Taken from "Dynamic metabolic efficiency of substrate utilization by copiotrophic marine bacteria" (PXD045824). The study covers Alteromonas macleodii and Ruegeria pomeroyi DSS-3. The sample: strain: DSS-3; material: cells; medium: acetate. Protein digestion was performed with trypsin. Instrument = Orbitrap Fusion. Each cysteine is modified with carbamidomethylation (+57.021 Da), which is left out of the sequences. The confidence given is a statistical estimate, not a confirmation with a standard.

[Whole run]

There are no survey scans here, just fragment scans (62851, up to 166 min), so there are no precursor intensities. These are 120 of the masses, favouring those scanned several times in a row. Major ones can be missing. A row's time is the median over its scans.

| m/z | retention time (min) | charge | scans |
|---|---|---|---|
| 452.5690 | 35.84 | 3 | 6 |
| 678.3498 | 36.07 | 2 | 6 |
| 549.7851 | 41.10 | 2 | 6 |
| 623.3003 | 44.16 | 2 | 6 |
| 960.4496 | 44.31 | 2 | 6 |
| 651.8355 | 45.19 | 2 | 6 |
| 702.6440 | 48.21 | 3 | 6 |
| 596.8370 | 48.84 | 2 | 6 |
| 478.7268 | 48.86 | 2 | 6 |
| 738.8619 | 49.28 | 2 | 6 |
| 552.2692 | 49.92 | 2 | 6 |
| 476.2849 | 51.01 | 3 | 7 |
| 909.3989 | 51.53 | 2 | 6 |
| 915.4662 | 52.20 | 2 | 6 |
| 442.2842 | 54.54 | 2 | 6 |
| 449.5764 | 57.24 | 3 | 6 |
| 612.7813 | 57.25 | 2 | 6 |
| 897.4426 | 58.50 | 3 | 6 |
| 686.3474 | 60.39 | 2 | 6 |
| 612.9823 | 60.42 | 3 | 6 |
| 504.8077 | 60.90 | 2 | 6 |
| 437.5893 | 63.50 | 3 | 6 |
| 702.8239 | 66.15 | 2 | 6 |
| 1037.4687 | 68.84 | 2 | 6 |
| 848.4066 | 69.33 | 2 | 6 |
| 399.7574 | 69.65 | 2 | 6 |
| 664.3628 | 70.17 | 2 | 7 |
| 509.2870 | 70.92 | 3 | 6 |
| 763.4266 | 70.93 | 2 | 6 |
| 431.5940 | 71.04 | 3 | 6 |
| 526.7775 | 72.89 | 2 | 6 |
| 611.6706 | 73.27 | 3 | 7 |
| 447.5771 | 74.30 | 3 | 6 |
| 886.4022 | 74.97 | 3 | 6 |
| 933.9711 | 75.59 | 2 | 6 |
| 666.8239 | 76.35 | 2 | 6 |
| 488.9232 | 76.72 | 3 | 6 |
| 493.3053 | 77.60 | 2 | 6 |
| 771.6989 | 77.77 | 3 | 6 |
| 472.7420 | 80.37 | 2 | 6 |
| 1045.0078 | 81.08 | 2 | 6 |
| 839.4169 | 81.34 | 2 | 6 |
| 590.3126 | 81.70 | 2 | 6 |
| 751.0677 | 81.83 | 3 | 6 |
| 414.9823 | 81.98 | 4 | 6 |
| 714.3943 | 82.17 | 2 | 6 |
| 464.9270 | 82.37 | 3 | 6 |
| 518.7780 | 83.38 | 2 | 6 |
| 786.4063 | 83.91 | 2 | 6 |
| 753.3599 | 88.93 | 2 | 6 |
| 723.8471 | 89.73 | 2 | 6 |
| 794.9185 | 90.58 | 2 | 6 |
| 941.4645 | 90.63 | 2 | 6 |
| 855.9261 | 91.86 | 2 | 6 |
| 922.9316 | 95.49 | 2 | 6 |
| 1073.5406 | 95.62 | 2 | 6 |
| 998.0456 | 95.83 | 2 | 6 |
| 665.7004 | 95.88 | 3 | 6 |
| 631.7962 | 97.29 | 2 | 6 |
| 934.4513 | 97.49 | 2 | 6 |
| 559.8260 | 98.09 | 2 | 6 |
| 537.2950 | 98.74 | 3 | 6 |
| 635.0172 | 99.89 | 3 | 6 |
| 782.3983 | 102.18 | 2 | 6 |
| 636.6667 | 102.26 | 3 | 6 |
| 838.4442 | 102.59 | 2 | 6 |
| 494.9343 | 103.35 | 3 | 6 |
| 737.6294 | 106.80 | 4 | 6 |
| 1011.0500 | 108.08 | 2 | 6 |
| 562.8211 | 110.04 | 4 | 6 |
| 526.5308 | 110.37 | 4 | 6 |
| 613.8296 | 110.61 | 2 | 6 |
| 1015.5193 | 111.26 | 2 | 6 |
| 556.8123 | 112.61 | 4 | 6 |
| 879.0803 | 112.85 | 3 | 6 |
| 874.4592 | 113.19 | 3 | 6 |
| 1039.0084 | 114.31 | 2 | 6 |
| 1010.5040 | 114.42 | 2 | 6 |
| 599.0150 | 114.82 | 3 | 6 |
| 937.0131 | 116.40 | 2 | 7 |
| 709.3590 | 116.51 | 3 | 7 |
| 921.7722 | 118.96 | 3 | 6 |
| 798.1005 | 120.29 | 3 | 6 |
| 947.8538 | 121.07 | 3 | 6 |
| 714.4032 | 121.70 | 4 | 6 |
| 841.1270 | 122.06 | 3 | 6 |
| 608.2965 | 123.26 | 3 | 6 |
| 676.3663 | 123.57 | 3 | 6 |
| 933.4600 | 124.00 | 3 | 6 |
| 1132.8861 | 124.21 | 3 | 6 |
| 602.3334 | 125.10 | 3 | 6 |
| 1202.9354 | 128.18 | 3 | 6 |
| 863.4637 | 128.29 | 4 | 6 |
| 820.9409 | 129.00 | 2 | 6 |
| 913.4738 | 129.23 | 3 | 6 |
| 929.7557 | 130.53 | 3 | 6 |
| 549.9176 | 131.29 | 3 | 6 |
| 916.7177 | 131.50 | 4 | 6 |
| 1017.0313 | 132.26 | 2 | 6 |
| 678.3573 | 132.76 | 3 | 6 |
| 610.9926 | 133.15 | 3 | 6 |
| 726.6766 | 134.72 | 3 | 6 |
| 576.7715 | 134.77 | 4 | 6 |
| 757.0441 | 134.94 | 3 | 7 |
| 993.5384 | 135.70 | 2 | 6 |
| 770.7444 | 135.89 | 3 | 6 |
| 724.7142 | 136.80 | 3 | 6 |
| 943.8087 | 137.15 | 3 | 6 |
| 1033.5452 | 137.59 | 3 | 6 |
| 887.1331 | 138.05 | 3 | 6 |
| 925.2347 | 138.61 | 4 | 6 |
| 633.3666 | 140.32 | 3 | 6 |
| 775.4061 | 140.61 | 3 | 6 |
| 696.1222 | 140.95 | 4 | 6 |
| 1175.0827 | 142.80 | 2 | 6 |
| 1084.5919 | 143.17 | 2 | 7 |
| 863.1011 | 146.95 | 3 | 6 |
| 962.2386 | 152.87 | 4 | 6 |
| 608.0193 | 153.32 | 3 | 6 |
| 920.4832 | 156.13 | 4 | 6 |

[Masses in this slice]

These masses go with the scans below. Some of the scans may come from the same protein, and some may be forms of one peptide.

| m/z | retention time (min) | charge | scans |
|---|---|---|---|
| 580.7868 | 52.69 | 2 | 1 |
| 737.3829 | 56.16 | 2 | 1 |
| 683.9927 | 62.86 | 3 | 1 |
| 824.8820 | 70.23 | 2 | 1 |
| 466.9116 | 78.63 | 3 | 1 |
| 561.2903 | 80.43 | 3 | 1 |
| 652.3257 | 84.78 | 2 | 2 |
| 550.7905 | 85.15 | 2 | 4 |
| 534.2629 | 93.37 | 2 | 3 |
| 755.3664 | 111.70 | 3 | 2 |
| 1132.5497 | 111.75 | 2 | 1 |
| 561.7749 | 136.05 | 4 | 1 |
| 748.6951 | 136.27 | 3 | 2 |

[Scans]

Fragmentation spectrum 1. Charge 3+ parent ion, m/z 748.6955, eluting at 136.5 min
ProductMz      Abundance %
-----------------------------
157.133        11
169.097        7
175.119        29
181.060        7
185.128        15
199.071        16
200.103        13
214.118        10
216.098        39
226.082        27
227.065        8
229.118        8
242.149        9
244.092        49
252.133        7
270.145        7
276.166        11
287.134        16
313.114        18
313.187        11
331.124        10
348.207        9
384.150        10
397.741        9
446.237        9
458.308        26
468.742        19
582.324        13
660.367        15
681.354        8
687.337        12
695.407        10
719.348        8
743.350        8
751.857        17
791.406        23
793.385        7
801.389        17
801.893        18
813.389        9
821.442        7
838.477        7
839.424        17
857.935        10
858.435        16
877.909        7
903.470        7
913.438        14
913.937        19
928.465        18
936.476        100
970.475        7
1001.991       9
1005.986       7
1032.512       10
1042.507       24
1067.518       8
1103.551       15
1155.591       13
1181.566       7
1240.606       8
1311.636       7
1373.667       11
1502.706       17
Suggested sequence: NESAQLVESMLNHMSDALVR
Chance of being right: 99%
From: Integration host factor subunit alpha (ihfA, Q5LQJ4)
Fragment ions:
m/z 175.12: y1+
m/z 458.31: y4+
m/z 660.37: y6+
m/z 791.41: y7+
m/z 928.47: y8+
m/z 1042.51: y9+
m/z 1155.59: y10+
m/z 1373.67: y12+
m/z 687.34: y12++
m/z 1502.71: y13+
m/z 751.86: y13++
m/z 801.39: y14++
m/z 857.94: y15++
m/z 244.09: b2+
m/z 331.12: b3+
m/z 743.35: y13-NH3++
m/z 226.08: b2-H2O+
m/z 227.07: b2-NH3+
m/z 313.11: b3-H2O+
m/z 384.15: b4-H2O+
m/z 216.10: a2+
m/z 157.13: int(AL-CO)
m/z 185.13: int(AL)
m/z 200.10: int(AQ)
m/z 229.12: int(VE)
m/z 242.15: int(QL)
m/z 287.13: int(SAQ)
m/z 313.19: int(AQL)
m/z 801.89: y14++ iso1
m/z 858.44: y15++ iso1

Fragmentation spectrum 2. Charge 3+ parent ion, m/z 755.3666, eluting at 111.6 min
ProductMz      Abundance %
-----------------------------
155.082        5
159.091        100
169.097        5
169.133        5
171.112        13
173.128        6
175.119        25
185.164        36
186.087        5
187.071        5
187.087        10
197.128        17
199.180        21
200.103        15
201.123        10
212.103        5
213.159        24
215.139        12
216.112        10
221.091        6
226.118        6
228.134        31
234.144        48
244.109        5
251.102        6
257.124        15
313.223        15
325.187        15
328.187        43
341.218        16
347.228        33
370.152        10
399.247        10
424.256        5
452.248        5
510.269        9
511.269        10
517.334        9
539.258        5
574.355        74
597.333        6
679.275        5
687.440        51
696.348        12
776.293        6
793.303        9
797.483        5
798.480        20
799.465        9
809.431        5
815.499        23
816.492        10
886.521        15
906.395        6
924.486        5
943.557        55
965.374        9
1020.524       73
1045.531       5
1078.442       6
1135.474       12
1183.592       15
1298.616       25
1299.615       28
Suggested sequence: YGGSGQENLGDGWGAQLGGIISK
Chance of being right: 99%
From: Pseudouridine synthase (rluC, Q5LW27)
Fragment ions:
m/z 234.14: y2+
m/z 347.23: y3+
m/z 517.33: y5+
m/z 574.36: y6+
m/z 687.44: y7+
m/z 815.50: y8+
m/z 943.56: y10+
m/z 221.09: b2+
m/z 679.28: b7+
m/z 793.30: b8+
m/z 906.40: b9+
m/z 1078.44: b11+
m/z 1135.47: b12+
m/z 797.48: y8-H2O+
m/z 399.25: y8-H2O++
m/z 171.11: int(LG)
m/z 173.13: int(IS-CO)
m/z 186.09: int(GQ)
m/z 200.10: int(AQ)
m/z 201.12: int(IS)
m/z 216.11: int(GW-CO)
m/z 228.13: int(NL)
m/z 244.11: int(GW)
m/z 257.12: int(GAQ)
m/z 341.22: int(LGGI)
m/z 159.09: W immonium

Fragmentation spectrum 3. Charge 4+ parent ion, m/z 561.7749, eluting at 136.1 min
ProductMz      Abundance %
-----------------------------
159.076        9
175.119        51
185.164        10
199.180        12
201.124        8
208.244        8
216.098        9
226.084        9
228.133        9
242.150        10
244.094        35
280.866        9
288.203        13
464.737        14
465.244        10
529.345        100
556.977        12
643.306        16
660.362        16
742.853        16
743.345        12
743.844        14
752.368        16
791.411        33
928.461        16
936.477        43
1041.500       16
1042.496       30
Same neutral mass as scan 1, at another charge and at about the same time. Recurring here: scan 1's b2+, y1+, y6+, y7+, y8+ and y9+.
Suggested sequence: NESAQLVESMLNHMSDALVR
Chance of being right: 90%
From: Integration host factor subunit alpha (ihfA, Q5LQJ4)
Fragment ions:
m/z 175.12: y1+
m/z 660.36: y6+
m/z 791.41: y7+
m/z 928.46: y8+
m/z 464.74: y8++
m/z 1042.50: y9+
m/z 244.09: b2+
m/z 643.31: b6+
m/z 742.85: y13-H2O++
m/z 743.35: y13-NH3++
m/z 226.08: b2-H2O+
m/z 216.10: a2+
m/z 159.08: int(SA)
m/z 228.13: int(LN)
m/z 242.15: int(QL)
m/z 743.84: y13-NH3++ iso1

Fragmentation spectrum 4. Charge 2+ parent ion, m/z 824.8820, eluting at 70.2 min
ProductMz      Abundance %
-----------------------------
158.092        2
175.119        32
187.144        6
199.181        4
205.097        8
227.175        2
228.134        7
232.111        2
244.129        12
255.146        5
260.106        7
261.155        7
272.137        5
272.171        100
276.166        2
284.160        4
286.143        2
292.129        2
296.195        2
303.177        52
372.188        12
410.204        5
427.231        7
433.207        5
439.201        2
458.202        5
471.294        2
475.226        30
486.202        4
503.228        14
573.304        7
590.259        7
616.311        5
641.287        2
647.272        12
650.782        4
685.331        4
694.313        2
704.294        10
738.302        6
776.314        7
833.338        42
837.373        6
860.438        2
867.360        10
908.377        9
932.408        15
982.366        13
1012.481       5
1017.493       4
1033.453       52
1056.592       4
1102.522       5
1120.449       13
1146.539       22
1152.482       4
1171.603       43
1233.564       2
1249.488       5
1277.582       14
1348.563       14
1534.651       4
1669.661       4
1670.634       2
Suggested sequence: SGVQMITVGEGDGDQR
Chance of being right: 99%
From: Pseudouridine synthase (rluC, Q5LW27)
Fragment ions:
m/z 175.12: y1+
m/z 303.18: y2+
m/z 475.23: y4+
m/z 590.26: y5+
m/z 647.27: y6+
m/z 776.31: y7+
m/z 833.34: y8+
m/z 932.41: y9+
m/z 1033.45: y10+
m/z 1146.54: y11+
m/z 1277.58: y12+
m/z 244.13: b3+
m/z 372.19: b4+
m/z 503.23: b5+
m/z 616.31: b6+
m/z 158.09: y1-NH3+
m/z 458.20: y4-NH3+
m/z 694.31: y13-H2O++
m/z 486.20: b5-NH3+
m/z 228.13: int(VQ)
m/z 232.11: int(QM-CO)
m/z 260.11: int(QM)

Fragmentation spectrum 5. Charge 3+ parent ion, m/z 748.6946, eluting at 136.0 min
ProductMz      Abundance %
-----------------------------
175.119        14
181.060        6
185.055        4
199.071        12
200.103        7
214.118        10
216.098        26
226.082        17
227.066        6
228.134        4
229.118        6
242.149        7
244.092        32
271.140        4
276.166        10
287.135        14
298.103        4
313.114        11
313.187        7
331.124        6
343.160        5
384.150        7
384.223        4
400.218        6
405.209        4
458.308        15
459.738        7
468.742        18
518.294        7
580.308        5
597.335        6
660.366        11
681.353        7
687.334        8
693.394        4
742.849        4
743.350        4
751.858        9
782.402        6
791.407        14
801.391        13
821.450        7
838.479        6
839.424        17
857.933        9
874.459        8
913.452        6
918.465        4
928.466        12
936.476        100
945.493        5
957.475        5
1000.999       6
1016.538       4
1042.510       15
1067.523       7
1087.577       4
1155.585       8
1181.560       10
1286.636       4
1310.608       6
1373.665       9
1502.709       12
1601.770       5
Same precursor as scan 1. Recurring here: that scan's y9+, y10+, y12+, y12++, y13+, y13++, y14++ and y15++.
Suggested sequence: NESAQLVESMLNHMSDALVR
Chance of being right: 99%
From: Integration host factor subunit alpha (ihfA, Q5LQJ4)
Fragment ions:
m/z 175.12: y1+
m/z 458.31: y4+
m/z 660.37: y6+
m/z 791.41: y7+
m/z 928.47: y8+
m/z 1042.51: y9+
m/z 1155.59: y10+
m/z 1286.64: y11+
m/z 1373.67: y12+
m/z 687.33: y12++
m/z 1502.71: y13+
m/z 751.86: y13++
m/z 1601.77: y14+
m/z 801.39: y14++
m/z 857.93: y15++
m/z 957.48: y17++
m/z 1001.00: y18++
m/z 244.09: b2+
m/z 331.12: b3+
m/z 742.85: y13-H2O++
m/z 743.35: y13-NH3++
m/z 913.45: y16-NH3++
m/z 226.08: b2-H2O+
m/z 227.07: b2-NH3+
m/z 313.11: b3-H2O+
m/z 384.15: b4-H2O+
m/z 216.10: a2+
m/z 200.10: int(AQ)
m/z 228.13: int(LN)
m/z 229.12: int(VE)
m/z 242.15: int(QL)
m/z 287.14: int(SAQ)
m/z 313.19: int(AQL)
m/z 400.22: int(SAQL)

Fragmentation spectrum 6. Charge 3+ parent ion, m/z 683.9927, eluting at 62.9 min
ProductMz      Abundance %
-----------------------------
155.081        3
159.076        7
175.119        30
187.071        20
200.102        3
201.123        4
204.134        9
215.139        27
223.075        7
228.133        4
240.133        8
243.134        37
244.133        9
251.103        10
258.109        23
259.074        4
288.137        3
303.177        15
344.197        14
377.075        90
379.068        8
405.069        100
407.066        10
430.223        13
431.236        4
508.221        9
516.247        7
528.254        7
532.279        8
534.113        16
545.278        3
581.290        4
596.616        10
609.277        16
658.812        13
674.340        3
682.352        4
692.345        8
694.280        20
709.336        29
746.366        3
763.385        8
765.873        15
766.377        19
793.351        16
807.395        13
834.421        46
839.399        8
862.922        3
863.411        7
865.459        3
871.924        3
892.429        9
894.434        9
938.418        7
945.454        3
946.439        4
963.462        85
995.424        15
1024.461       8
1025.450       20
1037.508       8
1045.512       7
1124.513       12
Suggested sequence: SGVQM[+15.9949]ITVGEGDGDQRLDR with an M+1 precursor
Chance of being right: 98%
From: Pseudouridine synthase (rluC, Q5LW27)
Fragment ions:
m/z 175.12: y1+
m/z 344.20: y5++
m/z 430.22: y7++
m/z 516.25: y9++
m/z 609.28: y11++
m/z 658.81: y12++
m/z 709.34: y13++
m/z 765.87: y14++
m/z 839.40: y15++
m/z 244.13: b3+
m/z 807.40: y15-CH4SO++
m/z 766.38: y14++ iso1

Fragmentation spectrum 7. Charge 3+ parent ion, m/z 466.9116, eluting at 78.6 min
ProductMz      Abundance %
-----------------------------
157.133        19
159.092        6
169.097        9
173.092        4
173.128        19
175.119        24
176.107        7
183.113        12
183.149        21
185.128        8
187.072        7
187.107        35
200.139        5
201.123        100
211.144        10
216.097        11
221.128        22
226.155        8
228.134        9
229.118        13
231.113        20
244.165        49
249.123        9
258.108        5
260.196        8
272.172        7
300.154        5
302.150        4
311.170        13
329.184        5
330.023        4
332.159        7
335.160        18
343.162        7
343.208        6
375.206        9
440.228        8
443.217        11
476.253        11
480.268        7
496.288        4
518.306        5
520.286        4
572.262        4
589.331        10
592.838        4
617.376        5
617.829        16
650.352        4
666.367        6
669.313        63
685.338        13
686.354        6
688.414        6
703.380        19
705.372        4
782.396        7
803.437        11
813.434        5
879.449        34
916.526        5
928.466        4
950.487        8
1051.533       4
Suggested sequence: VTFTAPLPEHMR
Chance of being right: 99%
From: Pseudouridine synthase (rluC, Q5LW27)
Fragment ions:
m/z 175.12: y1+
m/z 443.22: y3+
m/z 572.26: y4+
m/z 669.31: y5+
m/z 335.16: y5++
m/z 782.40: y6+
m/z 879.45: y7+
m/z 440.23: y7++
m/z 950.49: y8+
m/z 1051.53: y9+
m/z 201.12: b2+
m/z 183.11: b2-H2O+
m/z 173.13: a2+
Probable second peptide in the scan: DLNLTMPK, 2+, precursor 466.25. Ions: b2+ 229.12, y2+ 244.17, b3+ 343.16, y3+ 375.21, y4+ 476.25, y6+ 703.38

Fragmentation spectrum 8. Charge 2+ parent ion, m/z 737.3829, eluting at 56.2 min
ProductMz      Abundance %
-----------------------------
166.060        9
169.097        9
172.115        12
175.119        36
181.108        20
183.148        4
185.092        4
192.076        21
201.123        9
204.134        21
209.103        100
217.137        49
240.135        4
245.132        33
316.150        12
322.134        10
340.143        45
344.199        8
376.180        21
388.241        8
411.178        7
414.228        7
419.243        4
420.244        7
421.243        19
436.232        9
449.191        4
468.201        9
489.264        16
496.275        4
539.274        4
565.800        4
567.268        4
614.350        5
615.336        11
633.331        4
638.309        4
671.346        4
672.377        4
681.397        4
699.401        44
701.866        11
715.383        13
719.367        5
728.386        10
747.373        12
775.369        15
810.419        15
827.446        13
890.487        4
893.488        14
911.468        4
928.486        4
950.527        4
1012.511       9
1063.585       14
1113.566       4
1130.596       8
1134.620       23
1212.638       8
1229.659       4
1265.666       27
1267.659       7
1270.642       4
Suggested sequence: AHMAGIGHPIIGDGK
Chance of being right: 99%
From: Pseudouridine synthase (rluC, Q5LW27)
Fragment ions:
m/z 204.13: y2+
m/z 376.18: y4+
m/z 489.26: y5+
m/z 699.40: y7+
m/z 893.49: y9+
m/z 1063.59: y11+
m/z 1134.62: y12+
m/z 1265.67: y13+
m/z 633.33: y13++
m/z 701.87: y14++
m/z 209.10: b2+
m/z 340.14: b3+
m/z 411.18: b4+
m/z 468.20: b5+
m/z 638.31: b7+
m/z 775.37: b8+
m/z 1270.64: b13+
m/z 681.40: y7-H2O+
m/z 322.13: b3-H2O+
m/z 181.11: a2+
m/z 747.37: a8+
m/z 728.39: precursor-H2O++
m/z 496.28: int(PIIGD)

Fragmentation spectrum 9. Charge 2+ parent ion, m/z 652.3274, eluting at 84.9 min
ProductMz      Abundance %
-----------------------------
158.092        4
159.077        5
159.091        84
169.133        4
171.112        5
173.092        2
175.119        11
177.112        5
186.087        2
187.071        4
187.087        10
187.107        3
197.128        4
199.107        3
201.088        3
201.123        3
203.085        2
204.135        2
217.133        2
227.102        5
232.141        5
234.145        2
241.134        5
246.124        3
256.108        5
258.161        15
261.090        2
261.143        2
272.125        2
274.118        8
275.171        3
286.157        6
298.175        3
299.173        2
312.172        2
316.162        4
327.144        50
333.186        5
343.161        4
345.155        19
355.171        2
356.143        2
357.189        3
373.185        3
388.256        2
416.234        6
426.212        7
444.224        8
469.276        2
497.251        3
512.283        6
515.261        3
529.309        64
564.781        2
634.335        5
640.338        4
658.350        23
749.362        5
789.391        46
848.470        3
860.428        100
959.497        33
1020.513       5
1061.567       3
Suggested sequence: ASWVAMEPVTGR
Chance of being right: 99%
From: Pseudouridine synthase (rluC, Q5LW27)
Fragment ions:
m/z 175.12: y1+
m/z 232.14: y2+
m/z 333.19: y3+
m/z 529.31: y5+
m/z 658.35: y6+
m/z 789.39: y7+
m/z 860.43: y8+
m/z 959.50: y9+
m/z 159.08: b2+
m/z 345.16: b3+
m/z 444.22: b4+
m/z 515.26: b5+
m/z 158.09: y1-NH3+
m/z 316.16: y3-NH3+
m/z 512.28: y5-NH3+
m/z 640.34: y6-H2O+
m/z 564.78: y10-NH3++
m/z 327.14: b3-H2O+
m/z 426.21: b4-H2O+
m/z 497.25: b5-H2O+
m/z 169.13: int(PV-CO)
m/z 171.11: int(VA)
m/z 197.13: int(PV)
m/z 199.11: int(EP-CO)
m/z 201.12: int(VT)
m/z 203.09: int(AM)
m/z 227.10: int(EP)
m/z 246.12: int(SW-CO)
m/z 256.11: int(SW-H2O)
m/z 258.16: int(WV-CO)
m/z 261.09: int(ME)
m/z 274.12: int(SW)
m/z 286.16: int(WV)
m/z 298.18: int(PVT)
m/z 373.19: int(SWV)
m/z 159.09: W immonium
Probable second peptide in the scan: DAVGTLDGSAMLR, 2+, precursor 653.33. Ions: b2+ 187.07, b4+ 343.16, y6+ 634.34, y7+ 749.36, y10+ 1020.51

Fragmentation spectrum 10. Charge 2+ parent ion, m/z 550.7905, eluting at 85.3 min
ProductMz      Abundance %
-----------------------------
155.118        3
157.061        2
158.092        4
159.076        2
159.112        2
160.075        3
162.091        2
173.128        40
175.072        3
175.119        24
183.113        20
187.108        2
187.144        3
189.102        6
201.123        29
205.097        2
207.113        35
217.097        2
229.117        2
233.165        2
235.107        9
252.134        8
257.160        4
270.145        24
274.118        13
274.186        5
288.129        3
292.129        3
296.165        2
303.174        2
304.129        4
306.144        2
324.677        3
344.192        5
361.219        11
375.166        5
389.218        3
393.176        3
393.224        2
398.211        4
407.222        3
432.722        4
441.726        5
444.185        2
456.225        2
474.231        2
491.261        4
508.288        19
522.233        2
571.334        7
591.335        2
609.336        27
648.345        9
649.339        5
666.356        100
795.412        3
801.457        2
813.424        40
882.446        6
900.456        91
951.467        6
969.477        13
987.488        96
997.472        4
Suggested sequence: ISSFGTFSVR
Chance of being right: 99%
From: Integration host factor subunit alpha (ihfA, Q5LQJ4)
Fragment ions:
m/z 175.12: y1+
m/z 274.19: y2+
m/z 361.22: y3+
m/z 508.29: y4+
m/z 609.34: y5+
m/z 666.36: y6+
m/z 813.42: y7+
m/z 900.46: y8+
m/z 987.49: y9+
m/z 201.12: b2+
m/z 158.09: y1-NH3+
m/z 257.16: y2-NH3+
m/z 344.19: y3-NH3+
m/z 491.26: y4-NH3+
m/z 296.17: y5-H2O++
m/z 648.35: y6-H2O+
m/z 324.68: y6-H2O++
m/z 795.41: y7-H2O+
m/z 398.21: y7-H2O++
m/z 882.45: y8-H2O+
m/z 441.73: y8-H2O++
m/z 969.48: y9-H2O+
m/z 183.11: b2-H2O+
m/z 270.15: b3-H2O+
m/z 474.23: b5-H2O+
m/z 173.13: a2+
m/z 157.06: int(SS-H2O)
m/z 159.08: int(GT)
m/z 159.11: int(SV-CO)
m/z 175.07: int(SS)
m/z 187.11: int(SV)
m/z 205.10: int(FG)
m/z 207.11: int(SF-CO)
m/z 217.10: int(SF-H2O)
m/z 235.11: int(SF)
m/z 274.12: int(SFG-H2O)
m/z 292.13: int(SFG)
m/z 306.14: int(FGT)
m/z 393.18: int(SFGT)

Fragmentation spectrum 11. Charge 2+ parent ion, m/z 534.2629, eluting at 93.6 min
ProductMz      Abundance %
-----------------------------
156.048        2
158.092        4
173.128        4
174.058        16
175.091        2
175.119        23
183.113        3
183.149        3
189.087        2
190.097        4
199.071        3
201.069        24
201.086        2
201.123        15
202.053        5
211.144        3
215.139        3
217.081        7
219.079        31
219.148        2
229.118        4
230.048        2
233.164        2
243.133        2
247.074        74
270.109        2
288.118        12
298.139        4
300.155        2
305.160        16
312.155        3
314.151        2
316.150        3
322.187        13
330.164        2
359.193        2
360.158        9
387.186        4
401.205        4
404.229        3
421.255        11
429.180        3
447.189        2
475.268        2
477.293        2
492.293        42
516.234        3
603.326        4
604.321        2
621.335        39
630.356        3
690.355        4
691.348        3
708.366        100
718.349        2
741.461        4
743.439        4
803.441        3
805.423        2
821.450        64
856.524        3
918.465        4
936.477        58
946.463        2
Suggested sequence: MDLSEAVFR
Chance of being right: 99%
From: Integration host factor subunit alpha (ihfA, Q5LQJ4)
Fragment ions:
m/z 175.12: y1+
m/z 322.19: y2+
m/z 421.26: y3+
m/z 492.29: y4+
m/z 621.34: y5+
m/z 708.37: y6+
m/z 821.45: y7+
m/z 936.48: y8+
m/z 247.07: b2+
m/z 360.16: b3+
m/z 447.19: b4+
m/z 158.09: y1-NH3+
m/z 305.16: y2-NH3+
m/z 404.23: y3-NH3+
m/z 475.27: y4-NH3+
m/z 603.33: y5-H2O+
m/z 690.36: y6-H2O+
m/z 803.44: y7-H2O+
m/z 918.47: y8-H2O+
m/z 429.18: b4-H2O+
m/z 219.08: a2+
m/z 173.13: int(LS-CO)
m/z 183.11: int(LS-H2O)
m/z 189.09: int(SE-CO)
m/z 199.07: int(SE-H2O)
m/z 201.09: int(EA)
m/z 201.12: int(LS)
m/z 217.08: int(SE)
m/z 229.12: int(DL)
m/z 270.11: int(SEA-H2O)
m/z 288.12: int(SEA)
m/z 298.14: int(DLS-H2O)
m/z 300.16: int(EAV)
m/z 312.16: int(LSE-H2O)
m/z 316.15: int(DLS)
m/z 330.16: int(LSE)
m/z 387.19: int(SEAV)
m/z 401.21: int(LSEA)

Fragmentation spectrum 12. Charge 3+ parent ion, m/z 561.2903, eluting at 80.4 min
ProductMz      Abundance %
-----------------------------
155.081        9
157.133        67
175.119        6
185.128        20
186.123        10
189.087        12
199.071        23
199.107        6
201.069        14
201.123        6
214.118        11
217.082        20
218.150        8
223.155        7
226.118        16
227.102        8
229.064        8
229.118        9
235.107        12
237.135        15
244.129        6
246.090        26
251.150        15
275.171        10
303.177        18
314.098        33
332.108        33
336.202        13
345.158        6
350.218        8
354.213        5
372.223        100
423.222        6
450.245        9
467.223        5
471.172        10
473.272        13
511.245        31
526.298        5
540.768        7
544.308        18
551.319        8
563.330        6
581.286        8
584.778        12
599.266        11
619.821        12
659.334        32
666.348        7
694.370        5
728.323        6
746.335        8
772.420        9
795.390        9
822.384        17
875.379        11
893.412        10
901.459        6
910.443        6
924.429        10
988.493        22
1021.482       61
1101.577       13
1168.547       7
Suggested sequence: MNVVHLSELDATPGAK
Chance of being right: 99%
From: Pseudouridine synthase (rluC, Q5LW27)
Fragment ions:
m/z 218.15: y2+
m/z 275.17: y3+
m/z 372.22: y4+
m/z 473.27: y5+
m/z 544.31: y6+
m/z 659.33: y7+
m/z 772.42: y8+
m/z 901.46: y9+
m/z 988.49: y10+
m/z 1101.58: y11+
m/z 619.82: y12++
m/z 246.09: b2+
m/z 345.16: b3+
m/z 581.29: b5+
m/z 694.37: b6+
m/z 910.44: b8+
m/z 201.12: y2-NH3+
m/z 354.21: y4-H2O+
m/z 526.30: y6-H2O+
m/z 229.06: b2-NH3+
m/z 893.41: b8-NH3+
m/z 226.12: int(PGA)
m/z 336.20: int(VVH)
m/z 350.22: int(VHL)
m/z 450.25: int(NVVH)
m/z 467.22: int(HLSE)
Probable second peptide in the scan: ALDTDFPEEDKFEK, 3+, precursor 561.93. Ions: b2+ 185.13, y3+ 423.22, y4+ 551.32, y5+ 666.35, y6+ 795.39, y7+ 924.43, y8+ 1021.48, y9+ 1168.55

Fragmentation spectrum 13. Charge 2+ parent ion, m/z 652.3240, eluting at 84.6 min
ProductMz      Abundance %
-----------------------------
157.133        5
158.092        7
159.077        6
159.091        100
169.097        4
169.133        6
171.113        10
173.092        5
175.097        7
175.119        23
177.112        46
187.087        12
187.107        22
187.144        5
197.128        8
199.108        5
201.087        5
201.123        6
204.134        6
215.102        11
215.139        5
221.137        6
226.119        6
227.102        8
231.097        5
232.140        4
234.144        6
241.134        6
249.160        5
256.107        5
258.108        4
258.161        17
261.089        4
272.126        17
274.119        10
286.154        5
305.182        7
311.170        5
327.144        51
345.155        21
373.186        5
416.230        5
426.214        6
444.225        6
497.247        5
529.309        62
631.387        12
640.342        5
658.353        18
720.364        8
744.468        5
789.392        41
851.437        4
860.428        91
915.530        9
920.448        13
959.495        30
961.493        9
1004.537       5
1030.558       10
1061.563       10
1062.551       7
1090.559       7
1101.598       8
The same precursor as scan 9 and at about the same time. Recurring here: that scan's b4+, y1+, y2+, y5+, y6+, y7+, y8+ and y9+.
Suggested sequence: ASWVAMEPVTGR
Chance of being right: 99%
From: Pseudouridine synthase (rluC, Q5LW27)
Fragment ions:
m/z 175.12: y1+
m/z 232.14: y2+
m/z 529.31: y5+
m/z 658.35: y6+
m/z 789.39: y7+
m/z 860.43: y8+
m/z 959.50: y9+
m/z 159.08: b2+
m/z 345.16: b3+
m/z 444.23: b4+
m/z 158.09: y1-NH3+
m/z 640.34: y6-H2O+
m/z 327.14: b3-H2O+
m/z 426.21: b4-H2O+
m/z 497.25: b5-H2O+
m/z 416.23: a4+
m/z 169.13: int(PV-CO)
m/z 171.11: int(VA)
m/z 197.13: int(PV)
m/z 199.11: int(EP-CO)
m/z 201.12: int(VT)
m/z 227.10: int(EP)
m/z 256.11: int(SW-H2O)
m/z 258.16: int(WV-CO)
m/z 261.09: int(ME)
m/z 274.12: int(SW)
m/z 286.15: int(WV)
m/z 373.19: int(SWV)
m/z 159.09: W immonium
Probable second peptide in the scan: DVGIEAACALTGK, 2+, precursor 652.83. Ions: y2+ 204.13, b2+ 215.10, b3+ 272.13, y3+ 305.18, y9+ 920.45, y11+ 1090.56

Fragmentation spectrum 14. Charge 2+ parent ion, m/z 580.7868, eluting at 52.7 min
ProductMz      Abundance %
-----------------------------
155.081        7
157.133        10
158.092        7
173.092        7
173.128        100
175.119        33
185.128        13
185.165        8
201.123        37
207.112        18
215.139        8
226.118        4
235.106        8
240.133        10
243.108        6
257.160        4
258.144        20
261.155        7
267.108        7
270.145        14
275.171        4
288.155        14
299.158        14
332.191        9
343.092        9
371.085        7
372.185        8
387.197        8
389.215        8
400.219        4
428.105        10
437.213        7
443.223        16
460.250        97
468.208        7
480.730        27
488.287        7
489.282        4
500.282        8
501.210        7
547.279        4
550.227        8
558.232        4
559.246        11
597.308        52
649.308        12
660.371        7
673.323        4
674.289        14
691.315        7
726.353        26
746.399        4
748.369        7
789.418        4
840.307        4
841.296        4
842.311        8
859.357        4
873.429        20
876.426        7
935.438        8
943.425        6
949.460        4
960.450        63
Suggested sequence: SLSFEHPSTR
Chance of being right: 99%
From: Pseudouridine synthase (rluC, Q5LW27)
Fragment ions:
m/z 175.12: y1+
m/z 460.25: y4+
m/z 597.31: y5+
m/z 299.16: y5++
m/z 726.35: y6+
m/z 437.21: y7++
m/z 960.45: y8+
m/z 480.73: y8++
m/z 201.12: b2+
m/z 288.16: b3+
m/z 158.09: y1-NH3+
m/z 443.22: y4-NH3+
m/z 943.43: y8-NH3+
m/z 270.15: b3-H2O+
m/z 173.13: a2+
m/z 207.11: int(SF-CO)
m/z 235.11: int(SF)
m/z 267.11: int(EH)
m/z 501.21: int(SFEH)

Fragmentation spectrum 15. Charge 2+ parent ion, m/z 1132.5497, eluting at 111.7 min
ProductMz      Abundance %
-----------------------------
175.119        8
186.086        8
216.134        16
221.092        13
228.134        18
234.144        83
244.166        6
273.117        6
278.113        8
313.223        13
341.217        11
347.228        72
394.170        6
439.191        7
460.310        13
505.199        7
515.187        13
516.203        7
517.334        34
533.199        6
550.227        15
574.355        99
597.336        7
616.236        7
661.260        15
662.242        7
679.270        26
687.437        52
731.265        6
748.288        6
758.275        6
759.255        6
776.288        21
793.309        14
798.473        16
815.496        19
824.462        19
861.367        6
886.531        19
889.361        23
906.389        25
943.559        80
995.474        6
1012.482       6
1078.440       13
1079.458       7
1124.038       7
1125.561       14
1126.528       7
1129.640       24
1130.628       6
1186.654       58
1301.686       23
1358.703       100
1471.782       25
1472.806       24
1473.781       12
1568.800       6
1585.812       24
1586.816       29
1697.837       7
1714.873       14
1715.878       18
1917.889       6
Same neutral mass as scan 2, at another charge and at about the same time. Recurring here: that scan's b11+, y2+, y3+, y5+, y6+, y7+, y8+ and y10+.
Suggested sequence: YGGSGQENLGDGWGAQLGGIISK
Chance of being right: 99%
From: Pseudouridine synthase (rluC, Q5LW27)
Fragment ions:
m/z 234.14: y2+
m/z 347.23: y3+
m/z 460.31: y4+
m/z 517.33: y5+
m/z 574.36: y6+
m/z 687.44: y7+
m/z 815.50: y8+
m/z 886.53: y9+
m/z 943.56: y10+
m/z 1129.64: y11+
m/z 1186.65: y12+
m/z 1301.69: y13+
m/z 1358.70: y14+
m/z 1471.78: y15+
m/z 1585.81: y16+
m/z 1714.87: y17+
m/z 221.09: b2+
m/z 278.11: b3+
m/z 550.23: b6+
m/z 679.27: b7+
m/z 793.31: b8+
m/z 906.39: b9+
m/z 1078.44: b11+
m/z 1917.89: b20+
m/z 216.13: y2-H2O+
m/z 798.47: y8-NH3+
m/z 1568.80: y16-NH3+
m/z 1697.84: y17-NH3+
m/z 533.20: b6-NH3+
m/z 661.26: b7-H2O+
m/z 662.24: b7-NH3+
m/z 776.29: b8-NH3+
m/z 889.36: b9-NH3+
m/z 1124.04: precursor-NH3++
m/z 186.09: int(GQ)
m/z 228.13: int(NL)
m/z 273.12: int(SGQ)
m/z 341.22: int(LGGI)
m/z 1586.82: y16+ iso1
m/z 1715.88: y17+ iso1

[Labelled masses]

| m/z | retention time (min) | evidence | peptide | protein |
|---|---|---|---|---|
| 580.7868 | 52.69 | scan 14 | SLSFEHPSTR | rluC |
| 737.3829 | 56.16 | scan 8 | AHMAGIGHPIIGDGK | rluC |
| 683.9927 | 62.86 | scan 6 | SGVQM[+15.9949]ITVGEGDGDQRLDR with an M+1 precursor | rluC |
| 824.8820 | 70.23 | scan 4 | SGVQMITVGEGDGDQR | rluC |
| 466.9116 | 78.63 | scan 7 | VTFTAPLPEHMR | rluC |
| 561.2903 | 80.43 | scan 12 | MNVVHLSELDATPGAK | rluC |
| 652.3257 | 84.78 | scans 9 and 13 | ASWVAMEPVTGR | rluC |
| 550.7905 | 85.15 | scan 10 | ISSFGTFSVR | ihfA |
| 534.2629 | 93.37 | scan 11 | MDLSEAVFR | ihfA |
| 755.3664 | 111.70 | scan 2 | YGGSGQENLGDGWGAQLGGIISK | rluC |
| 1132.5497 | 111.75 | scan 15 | YGGSGQENLGDGWGAQLGGIISK | rluC |
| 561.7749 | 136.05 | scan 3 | NESAQLVESMLNHMSDALVR | ihfA |
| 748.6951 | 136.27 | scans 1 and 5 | NESAQLVESMLNHMSDALVR | ihfA |

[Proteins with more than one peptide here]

- Scans 1, 3, 5, 10 and 11: 3 peptides of Integration host factor subunit alpha (ihfA, Q5LQJ4). These scans cover residues 9-17, 24-43 and 49-58 of its 100 residues.
- Scans 2, 4, 6, 7, 8, 9, 12, 13, 14 and 15: 8 peptides of Pseudouridine synthase (rluC, Q5LW27). These scans cover residues 2-20, 209-224, 240-251, 257-294, 302-311 and 314-325 of its 347 residues.